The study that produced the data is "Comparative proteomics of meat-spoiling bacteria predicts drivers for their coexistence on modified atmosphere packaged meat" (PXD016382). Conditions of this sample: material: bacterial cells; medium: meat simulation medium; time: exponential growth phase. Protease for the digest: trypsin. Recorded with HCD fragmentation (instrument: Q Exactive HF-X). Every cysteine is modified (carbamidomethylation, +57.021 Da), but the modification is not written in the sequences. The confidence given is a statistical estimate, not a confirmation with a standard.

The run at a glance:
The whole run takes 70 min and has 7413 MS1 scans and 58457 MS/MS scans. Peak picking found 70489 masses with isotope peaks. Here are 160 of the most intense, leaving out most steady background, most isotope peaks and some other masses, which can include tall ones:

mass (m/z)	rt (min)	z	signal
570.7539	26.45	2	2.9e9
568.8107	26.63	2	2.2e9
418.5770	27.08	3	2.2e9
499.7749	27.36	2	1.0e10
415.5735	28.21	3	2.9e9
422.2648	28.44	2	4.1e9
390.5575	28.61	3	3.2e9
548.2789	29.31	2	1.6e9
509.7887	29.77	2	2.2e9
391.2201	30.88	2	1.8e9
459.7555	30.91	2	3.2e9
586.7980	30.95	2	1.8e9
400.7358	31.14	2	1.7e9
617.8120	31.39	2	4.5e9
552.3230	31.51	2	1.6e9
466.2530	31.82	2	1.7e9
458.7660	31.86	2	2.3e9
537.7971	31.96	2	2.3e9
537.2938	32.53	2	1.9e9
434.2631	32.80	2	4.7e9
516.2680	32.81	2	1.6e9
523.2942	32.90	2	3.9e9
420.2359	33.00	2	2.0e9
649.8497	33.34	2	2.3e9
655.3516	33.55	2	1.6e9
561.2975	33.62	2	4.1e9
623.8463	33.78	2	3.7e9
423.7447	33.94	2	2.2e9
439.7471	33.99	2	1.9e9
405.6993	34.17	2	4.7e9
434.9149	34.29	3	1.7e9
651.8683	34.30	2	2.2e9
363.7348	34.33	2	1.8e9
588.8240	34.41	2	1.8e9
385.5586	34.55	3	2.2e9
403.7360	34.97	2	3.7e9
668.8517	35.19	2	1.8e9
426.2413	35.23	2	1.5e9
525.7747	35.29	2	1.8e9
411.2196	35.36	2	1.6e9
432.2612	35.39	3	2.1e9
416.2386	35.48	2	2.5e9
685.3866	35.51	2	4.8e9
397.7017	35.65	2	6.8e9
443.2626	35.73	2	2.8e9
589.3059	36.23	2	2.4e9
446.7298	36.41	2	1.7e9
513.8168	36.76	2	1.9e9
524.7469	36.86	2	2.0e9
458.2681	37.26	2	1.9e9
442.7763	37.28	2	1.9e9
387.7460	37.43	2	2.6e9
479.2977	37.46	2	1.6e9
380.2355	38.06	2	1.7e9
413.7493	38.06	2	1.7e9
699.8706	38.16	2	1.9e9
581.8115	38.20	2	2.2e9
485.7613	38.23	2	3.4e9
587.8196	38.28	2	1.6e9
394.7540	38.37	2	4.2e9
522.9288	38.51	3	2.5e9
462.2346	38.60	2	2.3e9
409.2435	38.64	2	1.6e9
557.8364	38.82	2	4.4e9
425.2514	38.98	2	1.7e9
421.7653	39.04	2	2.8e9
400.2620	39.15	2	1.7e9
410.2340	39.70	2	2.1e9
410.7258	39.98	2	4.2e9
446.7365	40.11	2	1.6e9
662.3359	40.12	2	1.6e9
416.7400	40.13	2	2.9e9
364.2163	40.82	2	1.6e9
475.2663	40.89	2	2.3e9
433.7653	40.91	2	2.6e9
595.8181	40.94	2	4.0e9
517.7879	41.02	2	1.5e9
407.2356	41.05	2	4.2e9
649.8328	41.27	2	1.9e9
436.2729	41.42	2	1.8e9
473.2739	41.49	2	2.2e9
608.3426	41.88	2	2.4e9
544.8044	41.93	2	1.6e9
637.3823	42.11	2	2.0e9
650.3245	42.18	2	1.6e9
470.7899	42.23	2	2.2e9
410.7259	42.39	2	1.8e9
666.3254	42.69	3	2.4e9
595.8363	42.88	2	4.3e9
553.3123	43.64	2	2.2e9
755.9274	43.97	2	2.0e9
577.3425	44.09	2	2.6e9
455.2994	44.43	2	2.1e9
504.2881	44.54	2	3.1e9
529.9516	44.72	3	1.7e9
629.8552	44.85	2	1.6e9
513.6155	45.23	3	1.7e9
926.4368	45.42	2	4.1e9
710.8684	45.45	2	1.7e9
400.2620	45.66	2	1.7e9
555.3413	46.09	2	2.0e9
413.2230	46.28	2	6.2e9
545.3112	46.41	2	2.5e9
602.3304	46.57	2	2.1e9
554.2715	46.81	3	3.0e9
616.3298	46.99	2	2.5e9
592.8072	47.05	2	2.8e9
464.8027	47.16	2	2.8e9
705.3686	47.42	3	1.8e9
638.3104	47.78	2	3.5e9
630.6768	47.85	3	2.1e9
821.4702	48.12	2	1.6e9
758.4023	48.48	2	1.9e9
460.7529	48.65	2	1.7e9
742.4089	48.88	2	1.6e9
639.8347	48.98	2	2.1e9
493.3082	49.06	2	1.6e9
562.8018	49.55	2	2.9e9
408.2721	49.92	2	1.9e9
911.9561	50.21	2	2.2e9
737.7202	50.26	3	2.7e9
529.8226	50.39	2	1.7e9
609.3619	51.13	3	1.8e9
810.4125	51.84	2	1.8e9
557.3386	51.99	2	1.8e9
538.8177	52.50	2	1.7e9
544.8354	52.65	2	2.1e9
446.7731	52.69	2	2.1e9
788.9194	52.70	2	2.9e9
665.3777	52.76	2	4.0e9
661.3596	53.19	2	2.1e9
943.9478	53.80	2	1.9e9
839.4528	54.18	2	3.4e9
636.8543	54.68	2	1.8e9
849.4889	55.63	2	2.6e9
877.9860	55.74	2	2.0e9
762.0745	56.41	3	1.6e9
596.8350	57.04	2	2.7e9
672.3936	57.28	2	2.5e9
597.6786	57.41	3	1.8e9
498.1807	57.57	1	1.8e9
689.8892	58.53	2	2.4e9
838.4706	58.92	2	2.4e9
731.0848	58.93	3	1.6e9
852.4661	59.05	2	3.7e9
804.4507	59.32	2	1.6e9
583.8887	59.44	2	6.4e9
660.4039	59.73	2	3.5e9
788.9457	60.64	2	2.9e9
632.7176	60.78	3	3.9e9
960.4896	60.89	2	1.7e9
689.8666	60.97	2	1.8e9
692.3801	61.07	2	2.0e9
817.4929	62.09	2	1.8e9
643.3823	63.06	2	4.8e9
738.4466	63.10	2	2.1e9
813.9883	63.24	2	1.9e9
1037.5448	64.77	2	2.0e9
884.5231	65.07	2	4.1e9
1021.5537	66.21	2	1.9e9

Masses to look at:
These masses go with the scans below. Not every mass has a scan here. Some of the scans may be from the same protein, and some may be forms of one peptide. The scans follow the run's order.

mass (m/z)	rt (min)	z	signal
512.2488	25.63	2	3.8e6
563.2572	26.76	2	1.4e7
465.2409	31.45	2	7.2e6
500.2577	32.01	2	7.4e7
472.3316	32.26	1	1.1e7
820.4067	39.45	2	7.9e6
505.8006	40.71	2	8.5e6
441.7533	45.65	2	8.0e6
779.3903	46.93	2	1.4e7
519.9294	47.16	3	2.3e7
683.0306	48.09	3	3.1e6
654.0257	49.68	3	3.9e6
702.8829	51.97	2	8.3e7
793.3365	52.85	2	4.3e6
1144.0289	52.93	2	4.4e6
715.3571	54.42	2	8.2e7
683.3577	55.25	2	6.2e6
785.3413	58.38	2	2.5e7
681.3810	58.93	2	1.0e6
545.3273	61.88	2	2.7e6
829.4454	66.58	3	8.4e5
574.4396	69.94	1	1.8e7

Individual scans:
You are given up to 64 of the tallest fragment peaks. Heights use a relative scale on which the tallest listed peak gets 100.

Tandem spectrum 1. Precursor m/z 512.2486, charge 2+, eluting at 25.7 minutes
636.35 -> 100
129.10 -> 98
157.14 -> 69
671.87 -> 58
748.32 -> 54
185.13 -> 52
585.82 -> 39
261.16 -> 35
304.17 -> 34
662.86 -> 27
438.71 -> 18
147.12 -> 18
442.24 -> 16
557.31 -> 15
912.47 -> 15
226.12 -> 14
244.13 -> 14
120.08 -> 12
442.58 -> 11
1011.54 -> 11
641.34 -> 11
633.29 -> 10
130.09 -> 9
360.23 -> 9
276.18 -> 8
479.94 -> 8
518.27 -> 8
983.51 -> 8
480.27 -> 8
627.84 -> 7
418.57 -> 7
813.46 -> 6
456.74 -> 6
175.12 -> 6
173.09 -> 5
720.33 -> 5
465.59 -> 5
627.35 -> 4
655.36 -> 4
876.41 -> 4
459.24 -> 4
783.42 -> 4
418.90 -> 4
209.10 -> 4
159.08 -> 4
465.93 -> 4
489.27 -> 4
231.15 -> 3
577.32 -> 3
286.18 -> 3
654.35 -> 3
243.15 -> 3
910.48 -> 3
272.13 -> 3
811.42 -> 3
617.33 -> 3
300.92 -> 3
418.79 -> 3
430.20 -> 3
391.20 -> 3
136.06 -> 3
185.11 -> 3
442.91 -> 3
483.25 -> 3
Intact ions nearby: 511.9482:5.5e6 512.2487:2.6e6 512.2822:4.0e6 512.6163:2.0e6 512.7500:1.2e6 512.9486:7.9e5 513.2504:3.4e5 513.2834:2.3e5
Peak assignments: 120.08 [F immonium]; 175.12 [y1]; 276.18 [b2]; 304.17 [y2]; 391.20 [b3]; 430.20 [y7-NH3++]; 438.71 [y7++]; 518.27 [y4]; 633.29 [y5]; 720.33 [b6]; 748.32 [y6]; 876.41 [y7]
Potential peptides: {"FKDDVDER": "99%"}
Protein: DNA phosphorothioation-dependent restriction protein DptF (dptF, A0A1D2LKS2)

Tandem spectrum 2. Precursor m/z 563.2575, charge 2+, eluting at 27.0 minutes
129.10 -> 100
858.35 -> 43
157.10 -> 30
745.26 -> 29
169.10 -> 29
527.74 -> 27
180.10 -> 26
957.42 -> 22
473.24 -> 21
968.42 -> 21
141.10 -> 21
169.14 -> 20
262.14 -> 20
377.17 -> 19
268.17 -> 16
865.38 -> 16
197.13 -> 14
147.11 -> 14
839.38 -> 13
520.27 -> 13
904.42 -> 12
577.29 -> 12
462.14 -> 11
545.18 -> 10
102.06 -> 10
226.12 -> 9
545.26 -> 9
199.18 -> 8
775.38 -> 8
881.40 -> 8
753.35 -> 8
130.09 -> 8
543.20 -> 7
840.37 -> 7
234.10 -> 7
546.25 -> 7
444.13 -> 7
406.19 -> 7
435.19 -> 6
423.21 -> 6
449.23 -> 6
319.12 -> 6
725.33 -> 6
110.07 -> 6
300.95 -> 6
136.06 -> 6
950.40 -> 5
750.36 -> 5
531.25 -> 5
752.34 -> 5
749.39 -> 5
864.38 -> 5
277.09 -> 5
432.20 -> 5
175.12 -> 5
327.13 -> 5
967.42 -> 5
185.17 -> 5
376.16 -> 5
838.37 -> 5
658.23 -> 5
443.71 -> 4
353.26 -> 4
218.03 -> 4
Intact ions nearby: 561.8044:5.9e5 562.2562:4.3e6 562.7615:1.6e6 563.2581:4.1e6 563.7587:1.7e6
Peak assignments: 129.10 [y1-H2O]; 130.09 [y1-NH3]; 147.11 [y1]; 197.13 [b2-CH4SO]; 262.14 [y2]; 376.16 [b3]; 473.24 [y4]; 531.25 [precursor-CH4SO++]; 865.38 [y7]
Potential peptides: {"LM(ox)DNYPNDK": "90%"}
Protein: DNA phosphorothioation-dependent restriction protein DptF (dptF, A0A1D2LKS2)

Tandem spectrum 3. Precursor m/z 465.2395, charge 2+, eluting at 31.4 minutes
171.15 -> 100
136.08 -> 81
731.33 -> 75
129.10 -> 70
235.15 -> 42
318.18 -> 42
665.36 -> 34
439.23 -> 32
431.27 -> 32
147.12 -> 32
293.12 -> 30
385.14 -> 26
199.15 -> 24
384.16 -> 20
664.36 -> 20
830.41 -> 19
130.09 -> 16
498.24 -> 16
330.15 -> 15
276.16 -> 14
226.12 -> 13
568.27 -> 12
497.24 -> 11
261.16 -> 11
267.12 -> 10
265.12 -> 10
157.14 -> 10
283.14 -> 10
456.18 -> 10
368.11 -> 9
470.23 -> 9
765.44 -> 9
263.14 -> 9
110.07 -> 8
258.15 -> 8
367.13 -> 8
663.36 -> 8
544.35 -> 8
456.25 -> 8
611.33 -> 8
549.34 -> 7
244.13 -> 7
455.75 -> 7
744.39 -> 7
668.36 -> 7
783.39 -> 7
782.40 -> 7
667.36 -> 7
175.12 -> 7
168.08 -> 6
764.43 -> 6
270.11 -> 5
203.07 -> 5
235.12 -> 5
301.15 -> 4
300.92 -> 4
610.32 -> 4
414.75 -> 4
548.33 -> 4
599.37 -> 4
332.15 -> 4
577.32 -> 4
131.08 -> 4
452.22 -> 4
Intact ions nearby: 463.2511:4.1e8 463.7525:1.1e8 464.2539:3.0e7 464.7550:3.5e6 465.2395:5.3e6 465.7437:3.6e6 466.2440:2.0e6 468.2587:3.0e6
Peak assignments: 129.10 [y1-H2O]; 130.09 [y1-NH3]; 136.08 [Y immonium]; 147.12 [y1]; 171.15 [a2]; 199.15 [b2]; 258.15 [y2-H2O]; 276.16 [y2]; 439.23 [y3]; 456.18 [int YEY]; 568.27 [y4]; 731.33 [y5]; 830.41 [y6]
Potential peptides: {"VVYEYEK": "99%"}
Protein: DNA phosphorothioation-dependent restriction protein DptF (dptF, A0A1D2LKS2)

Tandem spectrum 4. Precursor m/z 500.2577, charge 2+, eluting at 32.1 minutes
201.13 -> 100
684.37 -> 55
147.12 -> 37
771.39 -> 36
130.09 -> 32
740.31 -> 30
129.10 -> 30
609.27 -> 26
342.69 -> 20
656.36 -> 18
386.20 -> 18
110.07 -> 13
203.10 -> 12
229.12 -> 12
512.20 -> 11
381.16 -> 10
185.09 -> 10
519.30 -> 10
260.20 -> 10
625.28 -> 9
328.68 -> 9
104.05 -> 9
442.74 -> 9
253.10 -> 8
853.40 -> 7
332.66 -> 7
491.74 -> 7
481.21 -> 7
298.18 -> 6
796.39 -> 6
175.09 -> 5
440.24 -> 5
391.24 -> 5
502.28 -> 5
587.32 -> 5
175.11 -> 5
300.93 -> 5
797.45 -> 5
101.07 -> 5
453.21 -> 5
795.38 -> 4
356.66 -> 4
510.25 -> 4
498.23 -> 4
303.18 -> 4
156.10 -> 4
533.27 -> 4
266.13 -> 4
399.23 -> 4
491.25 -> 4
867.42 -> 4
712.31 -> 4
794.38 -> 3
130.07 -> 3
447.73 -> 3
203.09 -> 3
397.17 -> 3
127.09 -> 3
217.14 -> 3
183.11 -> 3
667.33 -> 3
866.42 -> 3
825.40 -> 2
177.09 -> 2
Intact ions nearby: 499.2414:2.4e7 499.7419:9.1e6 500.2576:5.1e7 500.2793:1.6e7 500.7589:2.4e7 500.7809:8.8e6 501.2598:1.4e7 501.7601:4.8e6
Peak assignments: 101.07 [Q immonium]; 104.05 [M immonium]; 110.07 [H immonium]; 129.10 [y1-H2O]; 130.09 [y1-NH3]; 147.12 [y1]; 201.13 [a2]; 229.12 [b2]; 253.10 [int DH]; 260.20 [y2]; 266.13 [int HQ]; 328.68 [y5++]; 381.16 [int DHQ]; 386.20 [y6++]; 391.24 [y3]; 397.17 [int HQM]; 442.74 [y7++]; 481.21 [b4]; 491.25 [precursor-H2O++]; 491.74 [precursor-NH3++]; 502.28 [y4-NH3]; 512.20 [int DHQM]; 519.30 [y4]; 609.27 [b5]; 656.36 [y5]; 740.31 [b6]; 771.39 [y6]; 825.40 [a7]; 853.40 [b7]
Potential peptides: {"DIDHQMIK": "99%"}
Protein: Class I SAM-dependent RNA methyltransferase (CNY62_10755, A0A1D2KLR2)

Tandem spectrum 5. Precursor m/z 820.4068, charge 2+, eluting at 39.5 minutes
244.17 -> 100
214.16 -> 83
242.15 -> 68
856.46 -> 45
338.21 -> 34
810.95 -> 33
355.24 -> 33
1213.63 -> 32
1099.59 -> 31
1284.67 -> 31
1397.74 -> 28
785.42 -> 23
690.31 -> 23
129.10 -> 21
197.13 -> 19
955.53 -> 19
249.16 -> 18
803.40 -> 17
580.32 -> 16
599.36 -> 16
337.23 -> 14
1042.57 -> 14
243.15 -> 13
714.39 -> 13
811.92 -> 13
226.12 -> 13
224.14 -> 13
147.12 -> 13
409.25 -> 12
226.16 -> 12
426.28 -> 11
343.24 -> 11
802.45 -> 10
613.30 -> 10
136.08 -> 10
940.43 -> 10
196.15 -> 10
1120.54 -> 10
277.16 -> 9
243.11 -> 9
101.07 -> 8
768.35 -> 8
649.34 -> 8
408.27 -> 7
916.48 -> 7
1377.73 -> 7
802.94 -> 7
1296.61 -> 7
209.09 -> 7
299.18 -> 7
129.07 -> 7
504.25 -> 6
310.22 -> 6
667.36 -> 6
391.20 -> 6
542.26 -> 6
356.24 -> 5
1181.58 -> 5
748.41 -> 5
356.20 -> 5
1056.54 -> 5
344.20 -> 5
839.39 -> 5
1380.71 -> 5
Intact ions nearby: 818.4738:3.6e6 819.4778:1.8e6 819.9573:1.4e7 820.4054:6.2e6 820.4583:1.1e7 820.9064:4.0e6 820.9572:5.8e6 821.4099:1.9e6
Peak assignments: 101.07 [Q immonium]; 129.10 [y1-H2O]; 147.12 [y1]; 226.12 [b2-NH3]; 243.15 [b2]; 277.16 [y2-NH3]; 344.20 [b3]; 391.20 [y3-NH3]; 940.43 [y8]; 1181.58 [y10]; 1296.61 [y11]
Potential peptides: {"NKTDLQTAMNDNFK": "90%", "LYNQGM(ox)ILGENNEK at M+1": "5%"}
Another sequence also explains some of the peaks.
Protein: DUF4430 domain-containing protein (CNY62_03205, A0A1D2K1T0)
Likely co-fragmented peptide: QILANGSVAADQQVPK, 2+, precursor 819.96. Ions: 242.15 [b2]; 244.17 [y2]; 343.24 [y3]; 355.24 [b3]; 426.28 [b4]; 599.36 [y5]; 714.39 [y6]; 785.42 [y7]; 856.46 [y8]; 955.53 [y9]; 1042.57 [y10]; 1099.59 [y11]; 1213.63 [y12]; 1284.67 [y13]

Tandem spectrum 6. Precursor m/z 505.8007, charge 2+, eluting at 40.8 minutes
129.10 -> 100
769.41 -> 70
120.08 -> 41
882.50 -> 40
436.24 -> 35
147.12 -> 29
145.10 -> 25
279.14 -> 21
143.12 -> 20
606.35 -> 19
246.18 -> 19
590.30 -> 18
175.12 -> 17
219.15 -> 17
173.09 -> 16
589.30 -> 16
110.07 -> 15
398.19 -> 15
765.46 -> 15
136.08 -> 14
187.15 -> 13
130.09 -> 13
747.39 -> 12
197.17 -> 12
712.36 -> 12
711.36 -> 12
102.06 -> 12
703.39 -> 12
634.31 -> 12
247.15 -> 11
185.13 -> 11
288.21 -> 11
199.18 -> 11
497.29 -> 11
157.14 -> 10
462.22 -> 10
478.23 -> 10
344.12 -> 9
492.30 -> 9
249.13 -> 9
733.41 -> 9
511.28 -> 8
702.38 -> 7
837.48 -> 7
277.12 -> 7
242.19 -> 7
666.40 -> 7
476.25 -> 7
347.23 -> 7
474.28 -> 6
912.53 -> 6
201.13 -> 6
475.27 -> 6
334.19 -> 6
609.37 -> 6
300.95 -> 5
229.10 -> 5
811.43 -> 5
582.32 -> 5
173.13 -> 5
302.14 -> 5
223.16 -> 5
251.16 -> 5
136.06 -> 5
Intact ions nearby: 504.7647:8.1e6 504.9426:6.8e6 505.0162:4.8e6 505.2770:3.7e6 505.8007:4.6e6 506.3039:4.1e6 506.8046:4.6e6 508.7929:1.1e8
Peak assignments: 120.08 [F immonium]; 136.08 [Y immonium]; 175.12 [y1]; 242.19 [b2]; 288.21 [y2]; 475.27 [y4-NH3]; 492.30 [y4]; 497.29 [precursor-NH3++]; 606.35 [y5]; 769.41 [y6]; 882.50 [y7]
Potential peptides: {"KLYNGFLR": "99%"}
Protein: Class I SAM-dependent RNA methyltransferase (CNY62_10755, A0A1D2KLR2)
Likely co-fragmented peptide: IM(ox)HIAEVLNNDVK, 3+, precursor 504.61. Ions: 147.12 [y1]; 246.18 [y2]; 398.19 [b3]; 511.28 [b4]; 582.32 [b5]; 589.30 [y5]; 702.38 [y6]; 711.36 [b6]

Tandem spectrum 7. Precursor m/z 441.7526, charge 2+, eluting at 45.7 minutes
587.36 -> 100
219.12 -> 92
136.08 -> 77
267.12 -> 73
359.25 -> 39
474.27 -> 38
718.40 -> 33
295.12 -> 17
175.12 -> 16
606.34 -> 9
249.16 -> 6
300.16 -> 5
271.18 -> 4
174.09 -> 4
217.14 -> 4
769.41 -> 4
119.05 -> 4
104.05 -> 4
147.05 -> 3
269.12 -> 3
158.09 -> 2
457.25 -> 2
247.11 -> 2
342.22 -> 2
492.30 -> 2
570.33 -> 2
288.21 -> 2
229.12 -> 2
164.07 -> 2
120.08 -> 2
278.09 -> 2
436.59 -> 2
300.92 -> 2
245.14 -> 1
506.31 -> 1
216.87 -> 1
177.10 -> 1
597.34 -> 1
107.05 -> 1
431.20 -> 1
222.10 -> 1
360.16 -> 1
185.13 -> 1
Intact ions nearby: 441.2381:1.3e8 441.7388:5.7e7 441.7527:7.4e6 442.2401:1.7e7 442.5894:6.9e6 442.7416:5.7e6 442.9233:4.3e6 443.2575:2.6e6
Compared with scan 6, the neutral mass is about 128.10 Da lighter. The peaks in common include scan 6's y1, y2, y4, y5 and y6.
Peak assignments: 120.08 [F immonium]; 136.08 [Y immonium]; 158.09 [y1-NH3]; 175.12 [y1]; 249.16 [a2]; 271.18 [y2-NH3]; 288.21 [y2]; 431.20 [b4-NH3]; 492.30 [y4]; 606.34 [y5]; 769.41 [y6]
Potential peptides: {"LYNGFLR": "98%"}
Protein: Class I SAM-dependent RNA methyltransferase (CNY62_10755, A0A1D2KLR2)
Likely co-fragmented peptide: YMIDALR, 2+, precursor 441.24. Ions: 295.12 [b2]; 359.25 [y3]; 474.27 [y4]; 587.36 [y5]; 718.40 [y6]

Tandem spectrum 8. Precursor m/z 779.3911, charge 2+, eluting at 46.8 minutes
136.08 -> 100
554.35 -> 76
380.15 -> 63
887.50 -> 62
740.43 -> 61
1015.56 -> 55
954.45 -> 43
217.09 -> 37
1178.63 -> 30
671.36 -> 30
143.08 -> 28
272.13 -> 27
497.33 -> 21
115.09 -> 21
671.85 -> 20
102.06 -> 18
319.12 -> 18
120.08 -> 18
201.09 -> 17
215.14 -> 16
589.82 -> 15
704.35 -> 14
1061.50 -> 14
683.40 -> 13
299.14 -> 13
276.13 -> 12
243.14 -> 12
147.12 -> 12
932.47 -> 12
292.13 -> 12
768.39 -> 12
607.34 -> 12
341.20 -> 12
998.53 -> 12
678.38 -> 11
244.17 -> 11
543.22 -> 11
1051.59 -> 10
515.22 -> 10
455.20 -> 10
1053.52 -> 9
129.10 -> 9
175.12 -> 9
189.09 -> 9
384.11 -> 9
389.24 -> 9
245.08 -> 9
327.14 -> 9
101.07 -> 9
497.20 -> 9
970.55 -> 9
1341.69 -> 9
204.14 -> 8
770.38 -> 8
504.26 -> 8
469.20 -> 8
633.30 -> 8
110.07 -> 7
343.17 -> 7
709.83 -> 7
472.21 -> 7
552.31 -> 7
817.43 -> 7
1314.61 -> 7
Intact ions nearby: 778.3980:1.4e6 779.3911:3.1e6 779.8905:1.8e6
Peak assignments: 101.07 [Q immonium]; 120.08 [F immonium]; 129.10 [y1-H2O]; 136.08 [Y immonium]; 147.12 [y1]; 189.09 [a2]; 217.09 [b2]; 244.17 [y2]; 292.13 [int YQ]; 299.14 [int YY-CO]; 327.14 [int YY]; 380.15 [b3]; 455.20 [int YYQ]; 497.33 [y4]; 515.22 [a4]; 543.22 [b4]; 554.35 [y5]; 589.82 [y9++]; 740.43 [y6]; 770.38 [precursor-H2O++]; 887.50 [y7]; 998.53 [y8-NH3]; 1015.56 [y8]; 1178.63 [y9]; 1314.61 [b10]; 1341.69 [y10]
Potential peptides: {"TDYYQFWGPRPK": "99%"}
Protein: Class I SAM-dependent RNA methyltransferase (CNY62_10755, A0A1D2KLR2)

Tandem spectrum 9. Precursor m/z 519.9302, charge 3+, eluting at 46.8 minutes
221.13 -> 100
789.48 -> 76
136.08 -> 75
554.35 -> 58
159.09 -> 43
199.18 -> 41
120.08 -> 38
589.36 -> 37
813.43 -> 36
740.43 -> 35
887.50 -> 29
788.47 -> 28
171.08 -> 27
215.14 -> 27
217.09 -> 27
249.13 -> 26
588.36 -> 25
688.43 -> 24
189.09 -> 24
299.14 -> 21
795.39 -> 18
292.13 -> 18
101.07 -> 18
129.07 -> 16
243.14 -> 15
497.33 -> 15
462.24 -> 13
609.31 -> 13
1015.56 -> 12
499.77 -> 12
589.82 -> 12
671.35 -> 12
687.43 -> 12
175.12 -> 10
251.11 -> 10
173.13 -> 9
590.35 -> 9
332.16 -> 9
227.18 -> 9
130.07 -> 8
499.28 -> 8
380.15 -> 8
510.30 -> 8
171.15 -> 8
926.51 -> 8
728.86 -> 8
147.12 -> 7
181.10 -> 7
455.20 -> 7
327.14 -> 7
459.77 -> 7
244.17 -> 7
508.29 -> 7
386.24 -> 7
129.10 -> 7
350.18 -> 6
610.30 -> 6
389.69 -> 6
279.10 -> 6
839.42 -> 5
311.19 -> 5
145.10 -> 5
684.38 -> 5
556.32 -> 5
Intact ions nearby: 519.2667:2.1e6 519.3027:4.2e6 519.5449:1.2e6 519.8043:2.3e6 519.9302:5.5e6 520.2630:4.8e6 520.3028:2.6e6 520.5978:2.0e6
Same neutral mass as scan 8, at another charge and at about the same time. Shared peaks include that scan's y1, y2, y4, y5, y6, y7, y8 and y9++.
Peak assignments: 101.07 [Q immonium]; 120.08 [F immonium]; 129.10 [y1-H2O]; 136.08 [Y immonium]; 147.12 [y1]; 159.09 [W immonium]; 189.09 [a2]; 217.09 [b2]; 244.17 [y2]; 311.19 [int GPR]; 380.15 [b3]; 455.20 [int YYQ]; 497.33 [y4]; 499.77 [y8-NH3++]; 508.29 [y8++]; 554.35 [y5]; 589.82 [y9++]; 671.35 [y10++]; 728.86 [y11++]; 740.43 [y6]; 887.50 [y7]; 1015.56 [y8]
Potential peptides: {"TDYYQFWGPRPK": "99%"}
Protein: Class I SAM-dependent RNA methyltransferase (CNY62_10755, A0A1D2KLR2)
Likely co-fragmented peptide: TFTVSNVIR, 2+, precursor 518.80. Ions: 175.12 [y1]; 249.13 [b2]; 350.18 [b3]; 588.36 [y5]; 687.43 [y6]; 788.47 [y7]

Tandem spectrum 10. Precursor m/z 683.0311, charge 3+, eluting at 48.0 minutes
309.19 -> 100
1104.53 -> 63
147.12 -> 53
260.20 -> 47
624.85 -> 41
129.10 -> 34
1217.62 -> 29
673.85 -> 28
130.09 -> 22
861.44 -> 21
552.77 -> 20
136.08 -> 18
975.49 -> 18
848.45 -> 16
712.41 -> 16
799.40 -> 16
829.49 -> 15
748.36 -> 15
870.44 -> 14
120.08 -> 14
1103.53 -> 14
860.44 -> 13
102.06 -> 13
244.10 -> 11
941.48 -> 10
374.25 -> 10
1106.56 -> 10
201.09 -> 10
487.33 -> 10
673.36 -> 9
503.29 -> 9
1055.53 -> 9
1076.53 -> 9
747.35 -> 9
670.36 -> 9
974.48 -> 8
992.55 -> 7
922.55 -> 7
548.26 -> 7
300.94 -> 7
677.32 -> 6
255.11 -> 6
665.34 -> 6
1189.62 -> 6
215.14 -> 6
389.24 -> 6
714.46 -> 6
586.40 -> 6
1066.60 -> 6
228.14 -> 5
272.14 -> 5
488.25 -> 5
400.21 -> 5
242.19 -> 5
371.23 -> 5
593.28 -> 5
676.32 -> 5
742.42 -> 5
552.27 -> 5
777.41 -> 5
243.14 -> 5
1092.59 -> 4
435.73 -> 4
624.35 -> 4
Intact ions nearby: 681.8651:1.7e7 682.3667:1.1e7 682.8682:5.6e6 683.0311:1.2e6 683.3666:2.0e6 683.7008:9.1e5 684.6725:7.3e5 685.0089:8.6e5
Peak assignments: 102.06 [E immonium]; 129.10 [y1-H2O]; 130.09 [y1-NH3]; 136.08 [Y immonium]; 147.12 [y1]; 242.19 [y2-H2O]; 260.20 [y2]; 374.25 [y3]; 400.21 [b7++]; 435.73 [b8++]; 487.33 [y4]; 586.40 [y5]; 670.36 [b6]; 714.46 [y6]; 799.40 [b7]; 829.49 [y7]; 870.44 [b8]; 941.48 [b9]; 992.55 [y8]; 1055.53 [b10]
Potential peptides: {"ARLEAEEAANYDQVLNIK": "99%"}
Protein: Class I SAM-dependent RNA methyltransferase (CNY62_10755, A0A1D2KLR2)
Likely co-fragmented peptide: DRFEQALNELK, 2+, precursor 681.87. Ions: 272.14 [b2]; 389.24 [y3]; 503.29 [y4]; 548.26 [b4]; 676.32 [b5]; 747.35 [b6]; 860.44 [b7]; 974.48 [b8]; 1103.53 [b9]

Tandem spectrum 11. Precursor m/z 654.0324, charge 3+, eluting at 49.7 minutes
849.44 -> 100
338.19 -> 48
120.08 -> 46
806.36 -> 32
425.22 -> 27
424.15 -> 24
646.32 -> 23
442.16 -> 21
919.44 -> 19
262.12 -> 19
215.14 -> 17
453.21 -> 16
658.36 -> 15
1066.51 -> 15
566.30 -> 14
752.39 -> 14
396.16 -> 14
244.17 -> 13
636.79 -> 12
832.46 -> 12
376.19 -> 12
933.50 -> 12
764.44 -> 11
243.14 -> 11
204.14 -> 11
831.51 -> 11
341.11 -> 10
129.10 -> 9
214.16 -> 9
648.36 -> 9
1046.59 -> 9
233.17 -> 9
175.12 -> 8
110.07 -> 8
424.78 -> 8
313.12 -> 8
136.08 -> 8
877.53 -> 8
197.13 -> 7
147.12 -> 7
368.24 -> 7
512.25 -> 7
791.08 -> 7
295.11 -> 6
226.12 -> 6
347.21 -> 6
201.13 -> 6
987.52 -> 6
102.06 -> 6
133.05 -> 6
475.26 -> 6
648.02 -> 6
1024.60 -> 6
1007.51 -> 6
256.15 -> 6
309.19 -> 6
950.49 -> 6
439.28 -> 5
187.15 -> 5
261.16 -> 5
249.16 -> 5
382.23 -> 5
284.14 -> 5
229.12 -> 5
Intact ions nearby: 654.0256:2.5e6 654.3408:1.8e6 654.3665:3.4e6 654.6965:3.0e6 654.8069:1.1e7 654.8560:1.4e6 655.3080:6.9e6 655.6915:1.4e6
Peak assignments: 120.08 [F immonium]; 129.10 [y1-H2O]; 133.05 [C(cam) immonium]; 147.12 [y1]; 204.14 [y2]; 214.16 [a2]; 376.19 [y4]; 382.23 [b7-H2O++]; 439.28 [b4-H2O]; 475.26 [y5]; 646.32 [y7]; 648.02 [precursor-H2O+++]; 648.36 [precursor-NH3+++]; 764.44 [b7-NH3]; 806.36 [y8]; 877.53 [b8-NH3]; 919.44 [y9]; 1024.60 [b9-NH3]; 1066.51 [y10]
Potential peptides: {"QLSKPQVLFLCGNVGDGK": "90%"}
Protein: DNA phosphorothioation-dependent restriction protein DptF (dptF, A0A1D2LKS2)

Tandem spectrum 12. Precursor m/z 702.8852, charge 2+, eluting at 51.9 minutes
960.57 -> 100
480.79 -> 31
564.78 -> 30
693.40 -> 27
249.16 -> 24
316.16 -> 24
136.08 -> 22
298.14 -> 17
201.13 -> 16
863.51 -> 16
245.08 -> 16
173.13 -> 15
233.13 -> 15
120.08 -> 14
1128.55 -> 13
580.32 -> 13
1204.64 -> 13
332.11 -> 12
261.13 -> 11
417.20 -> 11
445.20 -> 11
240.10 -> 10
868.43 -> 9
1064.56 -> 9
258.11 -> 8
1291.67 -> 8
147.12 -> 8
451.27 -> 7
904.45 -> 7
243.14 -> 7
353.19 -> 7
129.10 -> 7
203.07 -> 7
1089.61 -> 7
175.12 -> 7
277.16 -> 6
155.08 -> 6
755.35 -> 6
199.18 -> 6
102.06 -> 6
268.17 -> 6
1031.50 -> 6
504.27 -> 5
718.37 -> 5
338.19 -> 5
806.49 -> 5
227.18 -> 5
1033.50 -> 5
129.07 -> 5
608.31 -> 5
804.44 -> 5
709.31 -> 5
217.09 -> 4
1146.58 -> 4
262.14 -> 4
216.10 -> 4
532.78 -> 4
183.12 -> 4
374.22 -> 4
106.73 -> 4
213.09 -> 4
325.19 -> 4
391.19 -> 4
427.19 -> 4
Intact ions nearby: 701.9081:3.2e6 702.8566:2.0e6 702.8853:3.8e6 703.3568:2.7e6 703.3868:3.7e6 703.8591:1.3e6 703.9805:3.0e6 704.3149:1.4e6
Peak assignments: 102.06 [E immonium]; 136.08 [Y immonium]; 155.08 [int PG]; 173.13 [a2]; 175.12 [y1]; 183.12 [b2-H2O]; 199.18 [int II-CO]; 201.13 [b2]; 203.07 [int SD]; 217.09 [int DE-CO]; 227.18 [int II]; 243.14 [int IE]; 245.08 [int DE]; 249.16 [int IY-CO]; 268.17 [int PGI]; 277.16 [int IY]; 298.14 [b3-H2O]; 316.16 [b3]; 332.11 [int SDE]; 338.19 [y2]; 417.20 [a4]; 427.19 [b4-H2O]; 445.20 [b4]; 451.27 [y3]; 480.79 [y8++]; 580.32 [y4]; 693.40 [y5]; 806.49 [y6]; 863.51 [y7]; 960.57 [y8]; 1089.61 [y9]; 1204.64 [y10]; 1291.67 [y11]
Potential peptides: {"LSDEPGIIEIYR": "99%"}
Protein: Class I SAM-dependent RNA methyltransferase (CNY62_10755, A0A1D2KLR2)
Likely co-fragmented peptide: EQLEWDVIEDK, 2+, precursor 702.35. Ions: 147.12 [y1]; 258.11 [b2]; 262.14 [y2]; 391.19 [y3]; 504.27 [y4]; 718.37 [y6]; 904.45 [y7]; 1033.50 [y8]; 1146.58 [y9]

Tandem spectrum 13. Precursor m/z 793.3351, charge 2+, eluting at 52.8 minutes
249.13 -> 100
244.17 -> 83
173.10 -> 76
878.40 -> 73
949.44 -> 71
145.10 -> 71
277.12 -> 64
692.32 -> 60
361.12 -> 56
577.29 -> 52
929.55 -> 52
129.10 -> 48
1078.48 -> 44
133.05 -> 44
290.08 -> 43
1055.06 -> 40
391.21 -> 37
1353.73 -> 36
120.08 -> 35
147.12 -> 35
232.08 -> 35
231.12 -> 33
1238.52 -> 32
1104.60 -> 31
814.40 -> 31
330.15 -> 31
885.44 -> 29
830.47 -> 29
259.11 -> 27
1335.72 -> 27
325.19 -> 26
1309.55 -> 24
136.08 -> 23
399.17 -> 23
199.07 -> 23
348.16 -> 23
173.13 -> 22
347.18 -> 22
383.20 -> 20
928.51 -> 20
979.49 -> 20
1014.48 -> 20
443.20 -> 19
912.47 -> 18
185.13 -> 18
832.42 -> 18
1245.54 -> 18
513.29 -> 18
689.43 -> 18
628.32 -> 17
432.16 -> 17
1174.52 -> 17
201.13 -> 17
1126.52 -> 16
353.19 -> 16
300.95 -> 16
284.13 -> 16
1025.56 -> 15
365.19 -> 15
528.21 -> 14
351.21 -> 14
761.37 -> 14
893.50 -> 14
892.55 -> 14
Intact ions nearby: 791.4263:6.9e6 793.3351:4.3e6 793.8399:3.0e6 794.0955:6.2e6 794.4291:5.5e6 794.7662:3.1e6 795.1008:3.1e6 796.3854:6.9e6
Peak assignments: 120.08 [F immonium]; 129.10 [y1-H2O]; 133.05 [C(cam) immonium]; 147.12 [y1]; 244.17 [y2]; 249.13 [a2]; 259.11 [b2-H2O]; 277.12 [b2]; 330.15 [b3-H2O]; 348.16 [b3]; 361.12 [int ACE]; 391.21 [y3]; 432.16 [int ACEA]; 513.29 [y4-CH4SO]; 577.29 [y4]; 628.32 [y5-CH4SO]; 692.32 [y5]; 814.40 [y6-CH4SO]; 878.40 [y6]; 885.44 [y7-CH4SO]; 949.44 [y7]; 1014.48 [y8-CH4SO]; 1078.48 [y8]; 1174.52 [y9-CH4SO]; 1238.52 [y9]; 1309.55 [y10]
Potential peptides: {"EFACEAWDWM(ox)PK": "99%"}
Protein: Class I SAM-dependent RNA methyltransferase (CNY62_10755, A0A1D2KLR2)

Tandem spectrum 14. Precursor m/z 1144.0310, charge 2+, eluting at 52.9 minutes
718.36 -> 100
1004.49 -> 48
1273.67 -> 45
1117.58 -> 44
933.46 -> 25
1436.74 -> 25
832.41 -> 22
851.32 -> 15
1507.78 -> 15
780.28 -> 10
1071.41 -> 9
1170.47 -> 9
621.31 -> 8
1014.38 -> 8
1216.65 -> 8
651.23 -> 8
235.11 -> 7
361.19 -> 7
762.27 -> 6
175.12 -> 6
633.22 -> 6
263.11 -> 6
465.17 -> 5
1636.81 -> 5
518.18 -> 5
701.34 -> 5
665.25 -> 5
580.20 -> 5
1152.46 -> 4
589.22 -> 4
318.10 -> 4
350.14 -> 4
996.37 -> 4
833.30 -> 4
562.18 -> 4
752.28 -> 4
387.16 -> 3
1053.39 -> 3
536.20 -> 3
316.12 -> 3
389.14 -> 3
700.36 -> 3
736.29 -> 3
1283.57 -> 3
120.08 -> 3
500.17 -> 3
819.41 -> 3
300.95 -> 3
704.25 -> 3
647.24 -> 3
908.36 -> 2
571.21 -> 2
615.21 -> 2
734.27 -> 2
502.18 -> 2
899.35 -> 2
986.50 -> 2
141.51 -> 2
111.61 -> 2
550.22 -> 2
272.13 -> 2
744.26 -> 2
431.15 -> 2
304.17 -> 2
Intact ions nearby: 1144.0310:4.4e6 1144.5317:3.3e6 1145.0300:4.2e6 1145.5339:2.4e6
Peak assignments: 120.08 [F immonium]; 175.12 [y1]; 235.11 [a2]; 263.11 [b2]; 272.13 [int AEA]; 304.17 [y2]; 316.12 [int DAE]; 318.10 [int SDD]; 350.14 [b3]; 361.19 [y3]; 387.16 [int DAEA]; 389.14 [int SDDA]; 431.15 [int DDAE]; 465.17 [b4]; 562.18 [b5-H2O]; 580.20 [b5]; 621.31 [y5]; 633.22 [b6-H2O]; 651.23 [b6]; 700.36 [y6-H2O]; 701.34 [y6-NH3]; 718.36 [y6]; 752.28 [a7]; 762.27 [b7-H2O]; 780.28 [b7]; 832.41 [y7]; 851.32 [b8]; 933.46 [y8]; 996.37 [b9-H2O]; 1004.49 [y9]; 1014.38 [b9]; 1053.39 [b10-H2O]; 1071.41 [b10]; 1117.58 [y10]; 1152.46 [b11-H2O]; 1170.47 [b11]; 1216.65 [y11]; 1273.67 [y12]; 1283.57 [b12]; 1436.74 [y13]; 1507.78 [y14]
Potential peptides: {"DFSDDAEAYGVIATNPPYGER": "99%"}
Protein: Class I SAM-dependent RNA methyltransferase (CNY62_10755, A0A1D2KLR2)

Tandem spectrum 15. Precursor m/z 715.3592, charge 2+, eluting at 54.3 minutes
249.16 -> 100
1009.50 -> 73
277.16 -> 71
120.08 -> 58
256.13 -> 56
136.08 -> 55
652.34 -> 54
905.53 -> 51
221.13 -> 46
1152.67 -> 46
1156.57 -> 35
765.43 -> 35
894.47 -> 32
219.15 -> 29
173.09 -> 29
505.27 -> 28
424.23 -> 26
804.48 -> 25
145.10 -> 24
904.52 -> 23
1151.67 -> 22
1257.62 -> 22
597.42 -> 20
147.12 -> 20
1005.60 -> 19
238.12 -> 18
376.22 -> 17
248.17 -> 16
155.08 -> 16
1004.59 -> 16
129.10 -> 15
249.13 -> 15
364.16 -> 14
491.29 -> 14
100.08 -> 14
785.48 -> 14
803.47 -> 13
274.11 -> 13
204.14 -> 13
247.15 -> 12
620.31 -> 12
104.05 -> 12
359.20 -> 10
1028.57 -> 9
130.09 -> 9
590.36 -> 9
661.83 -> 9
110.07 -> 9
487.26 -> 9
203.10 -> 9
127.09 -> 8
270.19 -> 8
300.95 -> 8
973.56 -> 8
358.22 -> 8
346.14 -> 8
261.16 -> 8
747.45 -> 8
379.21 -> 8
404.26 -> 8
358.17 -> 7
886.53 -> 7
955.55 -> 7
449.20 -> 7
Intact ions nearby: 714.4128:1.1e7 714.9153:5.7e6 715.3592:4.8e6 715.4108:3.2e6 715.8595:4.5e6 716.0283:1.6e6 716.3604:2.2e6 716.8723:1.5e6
Peak assignments: 120.08 [F immonium]; 129.10 [y1-H2O]; 130.09 [y1-NH3]; 145.10 [a2]; 147.12 [y1]; 155.08 [b2-H2O]; 173.09 [b2]; 248.17 [y2]; 256.13 [b3-H2O]; 346.14 [int TFD-H2O]; 358.17 [int DEL]; 358.22 [y3-H2O]; 359.20 [y3-NH3]; 364.16 [int TFD]; 376.22 [y3]; 487.26 [y4-H2O]; 505.27 [y4]; 620.31 [y10-H2O++]; 652.34 [y5]; 765.43 [y6]; 894.47 [y7]; 1009.50 [y8]; 1156.57 [y9]; 1257.62 [y10]
Potential peptides: {"ATTFDELFEQTK": "99%"}
Protein: Class I SAM-dependent RNA methyltransferase (CNY62_10755, A0A1D2KLR2)
Likely co-fragmented peptide: YIFVTGGVVSSLGK, 2+, precursor 713.91. Ions: 204.14 [y2]; 277.16 [b2]; 404.26 [y4]; 424.23 [b3]; 491.29 [y5]; 590.36 [y6]; 803.47 [y9]; 904.52 [y10]

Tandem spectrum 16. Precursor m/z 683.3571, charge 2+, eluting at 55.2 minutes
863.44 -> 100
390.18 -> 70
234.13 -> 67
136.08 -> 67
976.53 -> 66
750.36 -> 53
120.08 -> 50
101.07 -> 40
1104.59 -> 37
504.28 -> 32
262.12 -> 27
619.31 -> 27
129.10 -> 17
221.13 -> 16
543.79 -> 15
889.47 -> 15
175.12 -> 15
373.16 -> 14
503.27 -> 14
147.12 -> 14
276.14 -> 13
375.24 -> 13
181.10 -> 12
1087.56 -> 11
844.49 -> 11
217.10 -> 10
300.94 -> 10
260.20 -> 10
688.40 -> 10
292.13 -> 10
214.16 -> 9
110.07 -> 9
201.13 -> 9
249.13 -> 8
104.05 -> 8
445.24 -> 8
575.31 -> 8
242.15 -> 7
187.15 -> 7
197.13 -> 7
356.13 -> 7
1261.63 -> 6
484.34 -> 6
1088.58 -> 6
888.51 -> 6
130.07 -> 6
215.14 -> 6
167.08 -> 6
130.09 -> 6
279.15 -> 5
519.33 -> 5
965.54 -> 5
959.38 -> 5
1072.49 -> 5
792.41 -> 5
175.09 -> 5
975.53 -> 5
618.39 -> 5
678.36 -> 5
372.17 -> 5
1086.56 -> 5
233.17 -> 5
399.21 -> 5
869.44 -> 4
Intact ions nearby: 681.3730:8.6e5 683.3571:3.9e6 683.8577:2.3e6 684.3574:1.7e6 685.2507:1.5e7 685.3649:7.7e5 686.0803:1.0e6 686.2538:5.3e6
Peak assignments: 101.07 [Q immonium]; 104.05 [M immonium]; 120.08 [F immonium]; 175.12 [y1]; 201.13 [int SI]; 214.16 [int QI-CO]; 234.13 [a2]; 242.15 [int QI]; 262.12 [b2]; 276.14 [int FQ]; 372.17 [b3-H2O]; 373.16 [b3-NH3]; 375.24 [y3]; 390.18 [b3]; 503.27 [b4]; 504.28 [y4]; 543.79 [y9-H2O++]; 619.31 [y5]; 750.36 [y6]; 863.44 [y7]; 976.53 [y8]; 1087.56 [y9-NH3]; 1104.59 [y9]
Potential peptides: {"NFQILMDESIR": "99%"}
Protein: DNA phosphorothioation-dependent restriction protein DptF (dptF, A0A1D2LKS2)

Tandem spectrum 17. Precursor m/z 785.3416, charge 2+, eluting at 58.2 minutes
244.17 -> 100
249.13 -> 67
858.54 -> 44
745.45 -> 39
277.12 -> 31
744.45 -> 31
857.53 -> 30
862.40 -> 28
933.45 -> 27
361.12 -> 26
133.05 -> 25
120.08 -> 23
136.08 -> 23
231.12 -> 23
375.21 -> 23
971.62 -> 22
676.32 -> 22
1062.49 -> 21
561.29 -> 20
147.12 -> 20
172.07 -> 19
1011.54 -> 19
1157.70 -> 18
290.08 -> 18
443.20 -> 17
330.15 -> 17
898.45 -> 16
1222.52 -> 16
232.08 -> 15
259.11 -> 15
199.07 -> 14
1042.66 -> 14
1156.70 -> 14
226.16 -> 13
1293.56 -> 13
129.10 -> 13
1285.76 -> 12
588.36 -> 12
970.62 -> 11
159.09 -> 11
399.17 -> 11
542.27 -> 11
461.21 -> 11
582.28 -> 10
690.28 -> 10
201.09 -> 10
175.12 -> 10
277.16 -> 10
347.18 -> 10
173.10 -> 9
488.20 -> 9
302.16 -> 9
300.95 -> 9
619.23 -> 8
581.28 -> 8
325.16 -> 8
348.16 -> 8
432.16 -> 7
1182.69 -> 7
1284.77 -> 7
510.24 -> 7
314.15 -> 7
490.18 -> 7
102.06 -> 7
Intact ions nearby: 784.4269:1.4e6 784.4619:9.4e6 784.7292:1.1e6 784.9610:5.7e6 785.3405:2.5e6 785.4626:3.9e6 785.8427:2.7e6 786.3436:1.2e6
Compared with scan 13, this peptide measures about 15.99 Da lighter. The peaks in common include scan 13's b2, b3, y1 and y2. Moved by the same mass: scan 13's y3 to 375.21, y4 to 561.29, y5 to 676.32, y6 to 862.40, y7 to 933.45.
Peak assignments: 102.06 [a1]; 120.08 [F immonium]; 129.10 [y1-H2O]; 133.05 [C(cam) immonium]; 147.12 [y1]; 159.09 [W immonium]; 173.10 [int EA-CO]; 201.09 [int EA]; 226.16 [y2-H2O]; 232.08 [int AC]; 244.17 [y2]; 249.13 [a2]; 259.11 [b2-H2O]; 277.12 [b2]; 290.08 [int CE]; 330.15 [b3-H2O]; 348.16 [b3]; 361.12 [int ACE]; 375.21 [y3]; 432.16 [int ACEA]; 488.20 [int WDW]; 490.18 [b4-H2O]; 561.29 [y4]; 619.23 [b5-H2O]; 676.32 [y5]; 862.40 [y6]; 933.45 [y7]; 1062.49 [y8]; 1222.52 [y9]; 1293.56 [y10]
Potential peptides: {"EFACEAWDWMPK": "99%"}
Protein: Class I SAM-dependent RNA methyltransferase (CNY62_10755, A0A1D2KLR2)
Likely co-fragmented peptide: GNLGANAILGVSIAAAR, 2+, precursor 784.46. Ions: 172.07 [b2]; 175.12 [y1]; 588.36 [y6]; 744.45 [y8]; 857.53 [y9]; 970.62 [y10]

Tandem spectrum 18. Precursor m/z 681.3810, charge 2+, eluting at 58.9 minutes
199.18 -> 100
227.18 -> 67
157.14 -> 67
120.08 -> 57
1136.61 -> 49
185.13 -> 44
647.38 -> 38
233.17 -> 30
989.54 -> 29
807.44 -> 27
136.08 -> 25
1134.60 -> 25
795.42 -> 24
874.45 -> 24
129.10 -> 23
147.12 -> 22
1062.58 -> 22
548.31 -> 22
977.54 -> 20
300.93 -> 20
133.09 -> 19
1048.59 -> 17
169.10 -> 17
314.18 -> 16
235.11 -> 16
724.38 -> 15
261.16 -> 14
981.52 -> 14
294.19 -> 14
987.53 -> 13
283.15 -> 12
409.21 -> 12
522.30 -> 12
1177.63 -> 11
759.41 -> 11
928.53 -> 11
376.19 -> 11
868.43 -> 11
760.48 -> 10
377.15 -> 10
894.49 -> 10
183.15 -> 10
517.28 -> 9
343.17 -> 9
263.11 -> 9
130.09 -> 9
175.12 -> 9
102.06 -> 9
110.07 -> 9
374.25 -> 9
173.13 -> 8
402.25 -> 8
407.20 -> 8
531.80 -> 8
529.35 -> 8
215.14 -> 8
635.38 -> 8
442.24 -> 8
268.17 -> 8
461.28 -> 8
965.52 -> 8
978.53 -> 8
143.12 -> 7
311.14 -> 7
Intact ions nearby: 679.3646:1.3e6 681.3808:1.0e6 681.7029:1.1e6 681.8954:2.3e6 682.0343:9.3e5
Peak assignments: 102.06 [E immonium]; 120.08 [F immonium]; 129.10 [y1-H2O]; 130.09 [y1-NH3]; 147.12 [y1]; 157.14 [a2]; 185.13 [b2]; 294.19 [y2]; 314.18 [b3]; 343.17 [int GLGD]; 376.19 [int IDF]; 409.21 [y3]; 442.24 [b5]; 522.30 [y4]; 635.38 [y5]; 807.44 [y7]; 977.54 [y9]; 1048.59 [y10]; 1177.63 [y11]
Potential peptides: {"AIEAGLGDIIDFK": "99%"}
Protein: Class I SAM-dependent RNA methyltransferase (CNY62_10755, A0A1D2KLR2)

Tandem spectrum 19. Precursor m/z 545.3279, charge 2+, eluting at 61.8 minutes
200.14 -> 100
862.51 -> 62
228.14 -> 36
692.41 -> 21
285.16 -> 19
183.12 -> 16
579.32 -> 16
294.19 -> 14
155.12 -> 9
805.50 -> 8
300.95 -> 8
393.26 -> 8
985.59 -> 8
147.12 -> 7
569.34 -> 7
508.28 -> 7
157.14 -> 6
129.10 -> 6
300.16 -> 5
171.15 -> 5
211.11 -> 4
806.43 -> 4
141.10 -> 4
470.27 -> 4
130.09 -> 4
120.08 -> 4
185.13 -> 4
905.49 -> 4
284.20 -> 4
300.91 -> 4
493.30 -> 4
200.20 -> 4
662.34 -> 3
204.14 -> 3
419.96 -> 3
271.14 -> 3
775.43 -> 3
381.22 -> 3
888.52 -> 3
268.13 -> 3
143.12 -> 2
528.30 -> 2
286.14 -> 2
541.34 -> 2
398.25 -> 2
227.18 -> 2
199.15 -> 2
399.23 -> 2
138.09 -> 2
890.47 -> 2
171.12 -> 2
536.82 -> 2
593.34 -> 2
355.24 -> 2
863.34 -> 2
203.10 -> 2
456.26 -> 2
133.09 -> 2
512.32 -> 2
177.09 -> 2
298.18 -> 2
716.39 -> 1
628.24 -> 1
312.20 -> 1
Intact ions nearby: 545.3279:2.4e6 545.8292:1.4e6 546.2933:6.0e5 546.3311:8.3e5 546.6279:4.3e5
Peak assignments: 120.08 [F immonium]; 129.10 [y1-H2O]; 130.09 [y1-NH3]; 143.12 [int LG-CO]; 147.12 [y1]; 157.14 [int LA-CO]; 171.12 [int LG]; 185.13 [int LA]; 200.14 [a2]; 211.11 [b2-NH3]; 227.18 [int LL]; 228.14 [b2]; 268.13 [b3-NH3]; 284.20 [int LGL]; 285.16 [b3]; 286.14 [int ADV]; 294.19 [y2]; 300.16 [int LAD]; 355.24 [int GLLA]; 381.22 [b4-NH3]; 393.26 [y3]; 398.25 [b4]; 399.23 [int LADV]; 508.28 [y4]; 536.82 [precursor-NH3++]; 579.32 [y5]; 692.41 [y6]; 805.50 [y7]; 862.51 [y8]
Potential peptides: {"NLGLLADVFK": "99%"}
Protein: Amidophosphoribosyltransferase (purF, A0A1D2JZY7)

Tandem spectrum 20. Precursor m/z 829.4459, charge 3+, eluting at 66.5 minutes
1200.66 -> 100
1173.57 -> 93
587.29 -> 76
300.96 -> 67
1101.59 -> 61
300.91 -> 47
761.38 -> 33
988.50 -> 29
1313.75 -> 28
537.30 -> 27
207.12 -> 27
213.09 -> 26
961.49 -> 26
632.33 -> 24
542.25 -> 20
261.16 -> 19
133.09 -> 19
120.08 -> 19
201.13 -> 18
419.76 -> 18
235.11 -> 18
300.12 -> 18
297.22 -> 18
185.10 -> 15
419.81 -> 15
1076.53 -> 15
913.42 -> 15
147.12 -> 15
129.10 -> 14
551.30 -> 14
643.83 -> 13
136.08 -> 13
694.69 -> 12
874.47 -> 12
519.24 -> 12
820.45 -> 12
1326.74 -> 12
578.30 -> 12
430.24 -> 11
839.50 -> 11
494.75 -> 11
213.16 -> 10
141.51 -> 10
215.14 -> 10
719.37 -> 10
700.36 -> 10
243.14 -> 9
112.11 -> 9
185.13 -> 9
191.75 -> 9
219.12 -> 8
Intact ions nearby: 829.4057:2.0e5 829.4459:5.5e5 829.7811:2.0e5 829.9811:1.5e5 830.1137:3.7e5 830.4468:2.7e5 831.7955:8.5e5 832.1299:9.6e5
Peak assignments: 120.08 [F immonium]; 129.10 [y1-H2O]; 147.12 [y1]; 185.10 [int PD-CO]; 201.13 [int SL]; 207.12 [a2]; 213.09 [int PD]; 213.16 [int IV]; 215.14 [int EI-CO]; 235.11 [b2]; 243.14 [int EI]; 261.16 [y2]; 300.12 [int PDS]; 430.24 [b7++]; 494.75 [b8++]; 519.24 [y4]; 542.25 [int PDSLE]; 551.30 [b9++]; 578.30 [y10-H2O++]; 587.29 [y10++]; 632.33 [y5]; 643.83 [y11++]; 761.38 [y6]; 874.47 [y7]; 961.49 [y8]; 988.50 [b8]; 1076.53 [y9]; 1101.59 [b9]; 1173.57 [y10]; 1200.66 [b10]; 1313.75 [b11]
Potential peptides: {"SFLNFIHEIVIPDSLEIEENK": "99%"}
Protein: DNA phosphorothioation-dependent restriction protein DptF (dptF, A0A1D2LKS2)

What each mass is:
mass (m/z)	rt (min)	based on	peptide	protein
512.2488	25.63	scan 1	FKDDVDER	dptF
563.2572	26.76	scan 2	LM(ox)DNYPNDK	dptF
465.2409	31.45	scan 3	VVYEYEK	dptF
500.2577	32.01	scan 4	DIDHQMIK	Class I SAM-dependent RNA methyltransferase (A0A1D2KLR2)
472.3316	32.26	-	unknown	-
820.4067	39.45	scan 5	NKTDLQTAMNDNFK	DUF4430 domain-containing protein (A0A1D2K1T0)
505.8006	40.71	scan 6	KLYNGFLR	Class I SAM-dependent RNA methyltransferase (A0A1D2KLR2)
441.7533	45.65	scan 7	LYNGFLR	Class I SAM-dependent RNA methyltransferase (A0A1D2KLR2)
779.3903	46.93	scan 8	TDYYQFWGPRPK	Class I SAM-dependent RNA methyltransferase (A0A1D2KLR2)
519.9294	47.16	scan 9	TDYYQFWGPRPK	Class I SAM-dependent RNA methyltransferase (A0A1D2KLR2)
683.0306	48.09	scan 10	ARLEAEEAANYDQVLNIK	Class I SAM-dependent RNA methyltransferase (A0A1D2KLR2)
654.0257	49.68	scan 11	QLSKPQVLFLCGNVGDGK	dptF
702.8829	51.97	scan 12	LSDEPGIIEIYR	Class I SAM-dependent RNA methyltransferase (A0A1D2KLR2)
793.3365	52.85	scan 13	EFACEAWDWM(ox)PK	Class I SAM-dependent RNA methyltransferase (A0A1D2KLR2)
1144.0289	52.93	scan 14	DFSDDAEAYGVIATNPPYGER	Class I SAM-dependent RNA methyltransferase (A0A1D2KLR2)
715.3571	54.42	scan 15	ATTFDELFEQTK	Class I SAM-dependent RNA methyltransferase (A0A1D2KLR2)
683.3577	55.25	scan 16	NFQILMDESIR	dptF
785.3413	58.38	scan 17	EFACEAWDWMPK	Class I SAM-dependent RNA methyltransferase (A0A1D2KLR2)
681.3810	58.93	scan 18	AIEAGLGDIIDFK	Class I SAM-dependent RNA methyltransferase (A0A1D2KLR2)
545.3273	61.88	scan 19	NLGLLADVFK	purF
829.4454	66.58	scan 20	SFLNFIHEIVIPDSLEIEENK	dptF
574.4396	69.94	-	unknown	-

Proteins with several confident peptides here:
- Scans 1, 2, 3, 11, 16 and 20: 6 peptides of DNA phosphorothioation-dependent restriction protein DptF (dptF, A0A1D2LKS2). These scans cover residues 56-73, 118-125, 239-249, 271-291, 472-478 and 522-530 of its 567 residues.
- Scans 4, 6, 7, 8, 9, 10, 12, 13, 14, 15, 17 and 18: 10 peptides of Class I SAM-dependent RNA methyltransferase (CNY62_10755, A0A1D2KLR2). These scans cover residues 68-79, 223-234, 240-257, 260-267, 273-285, 291-323 and 359-378 of its 384 residues.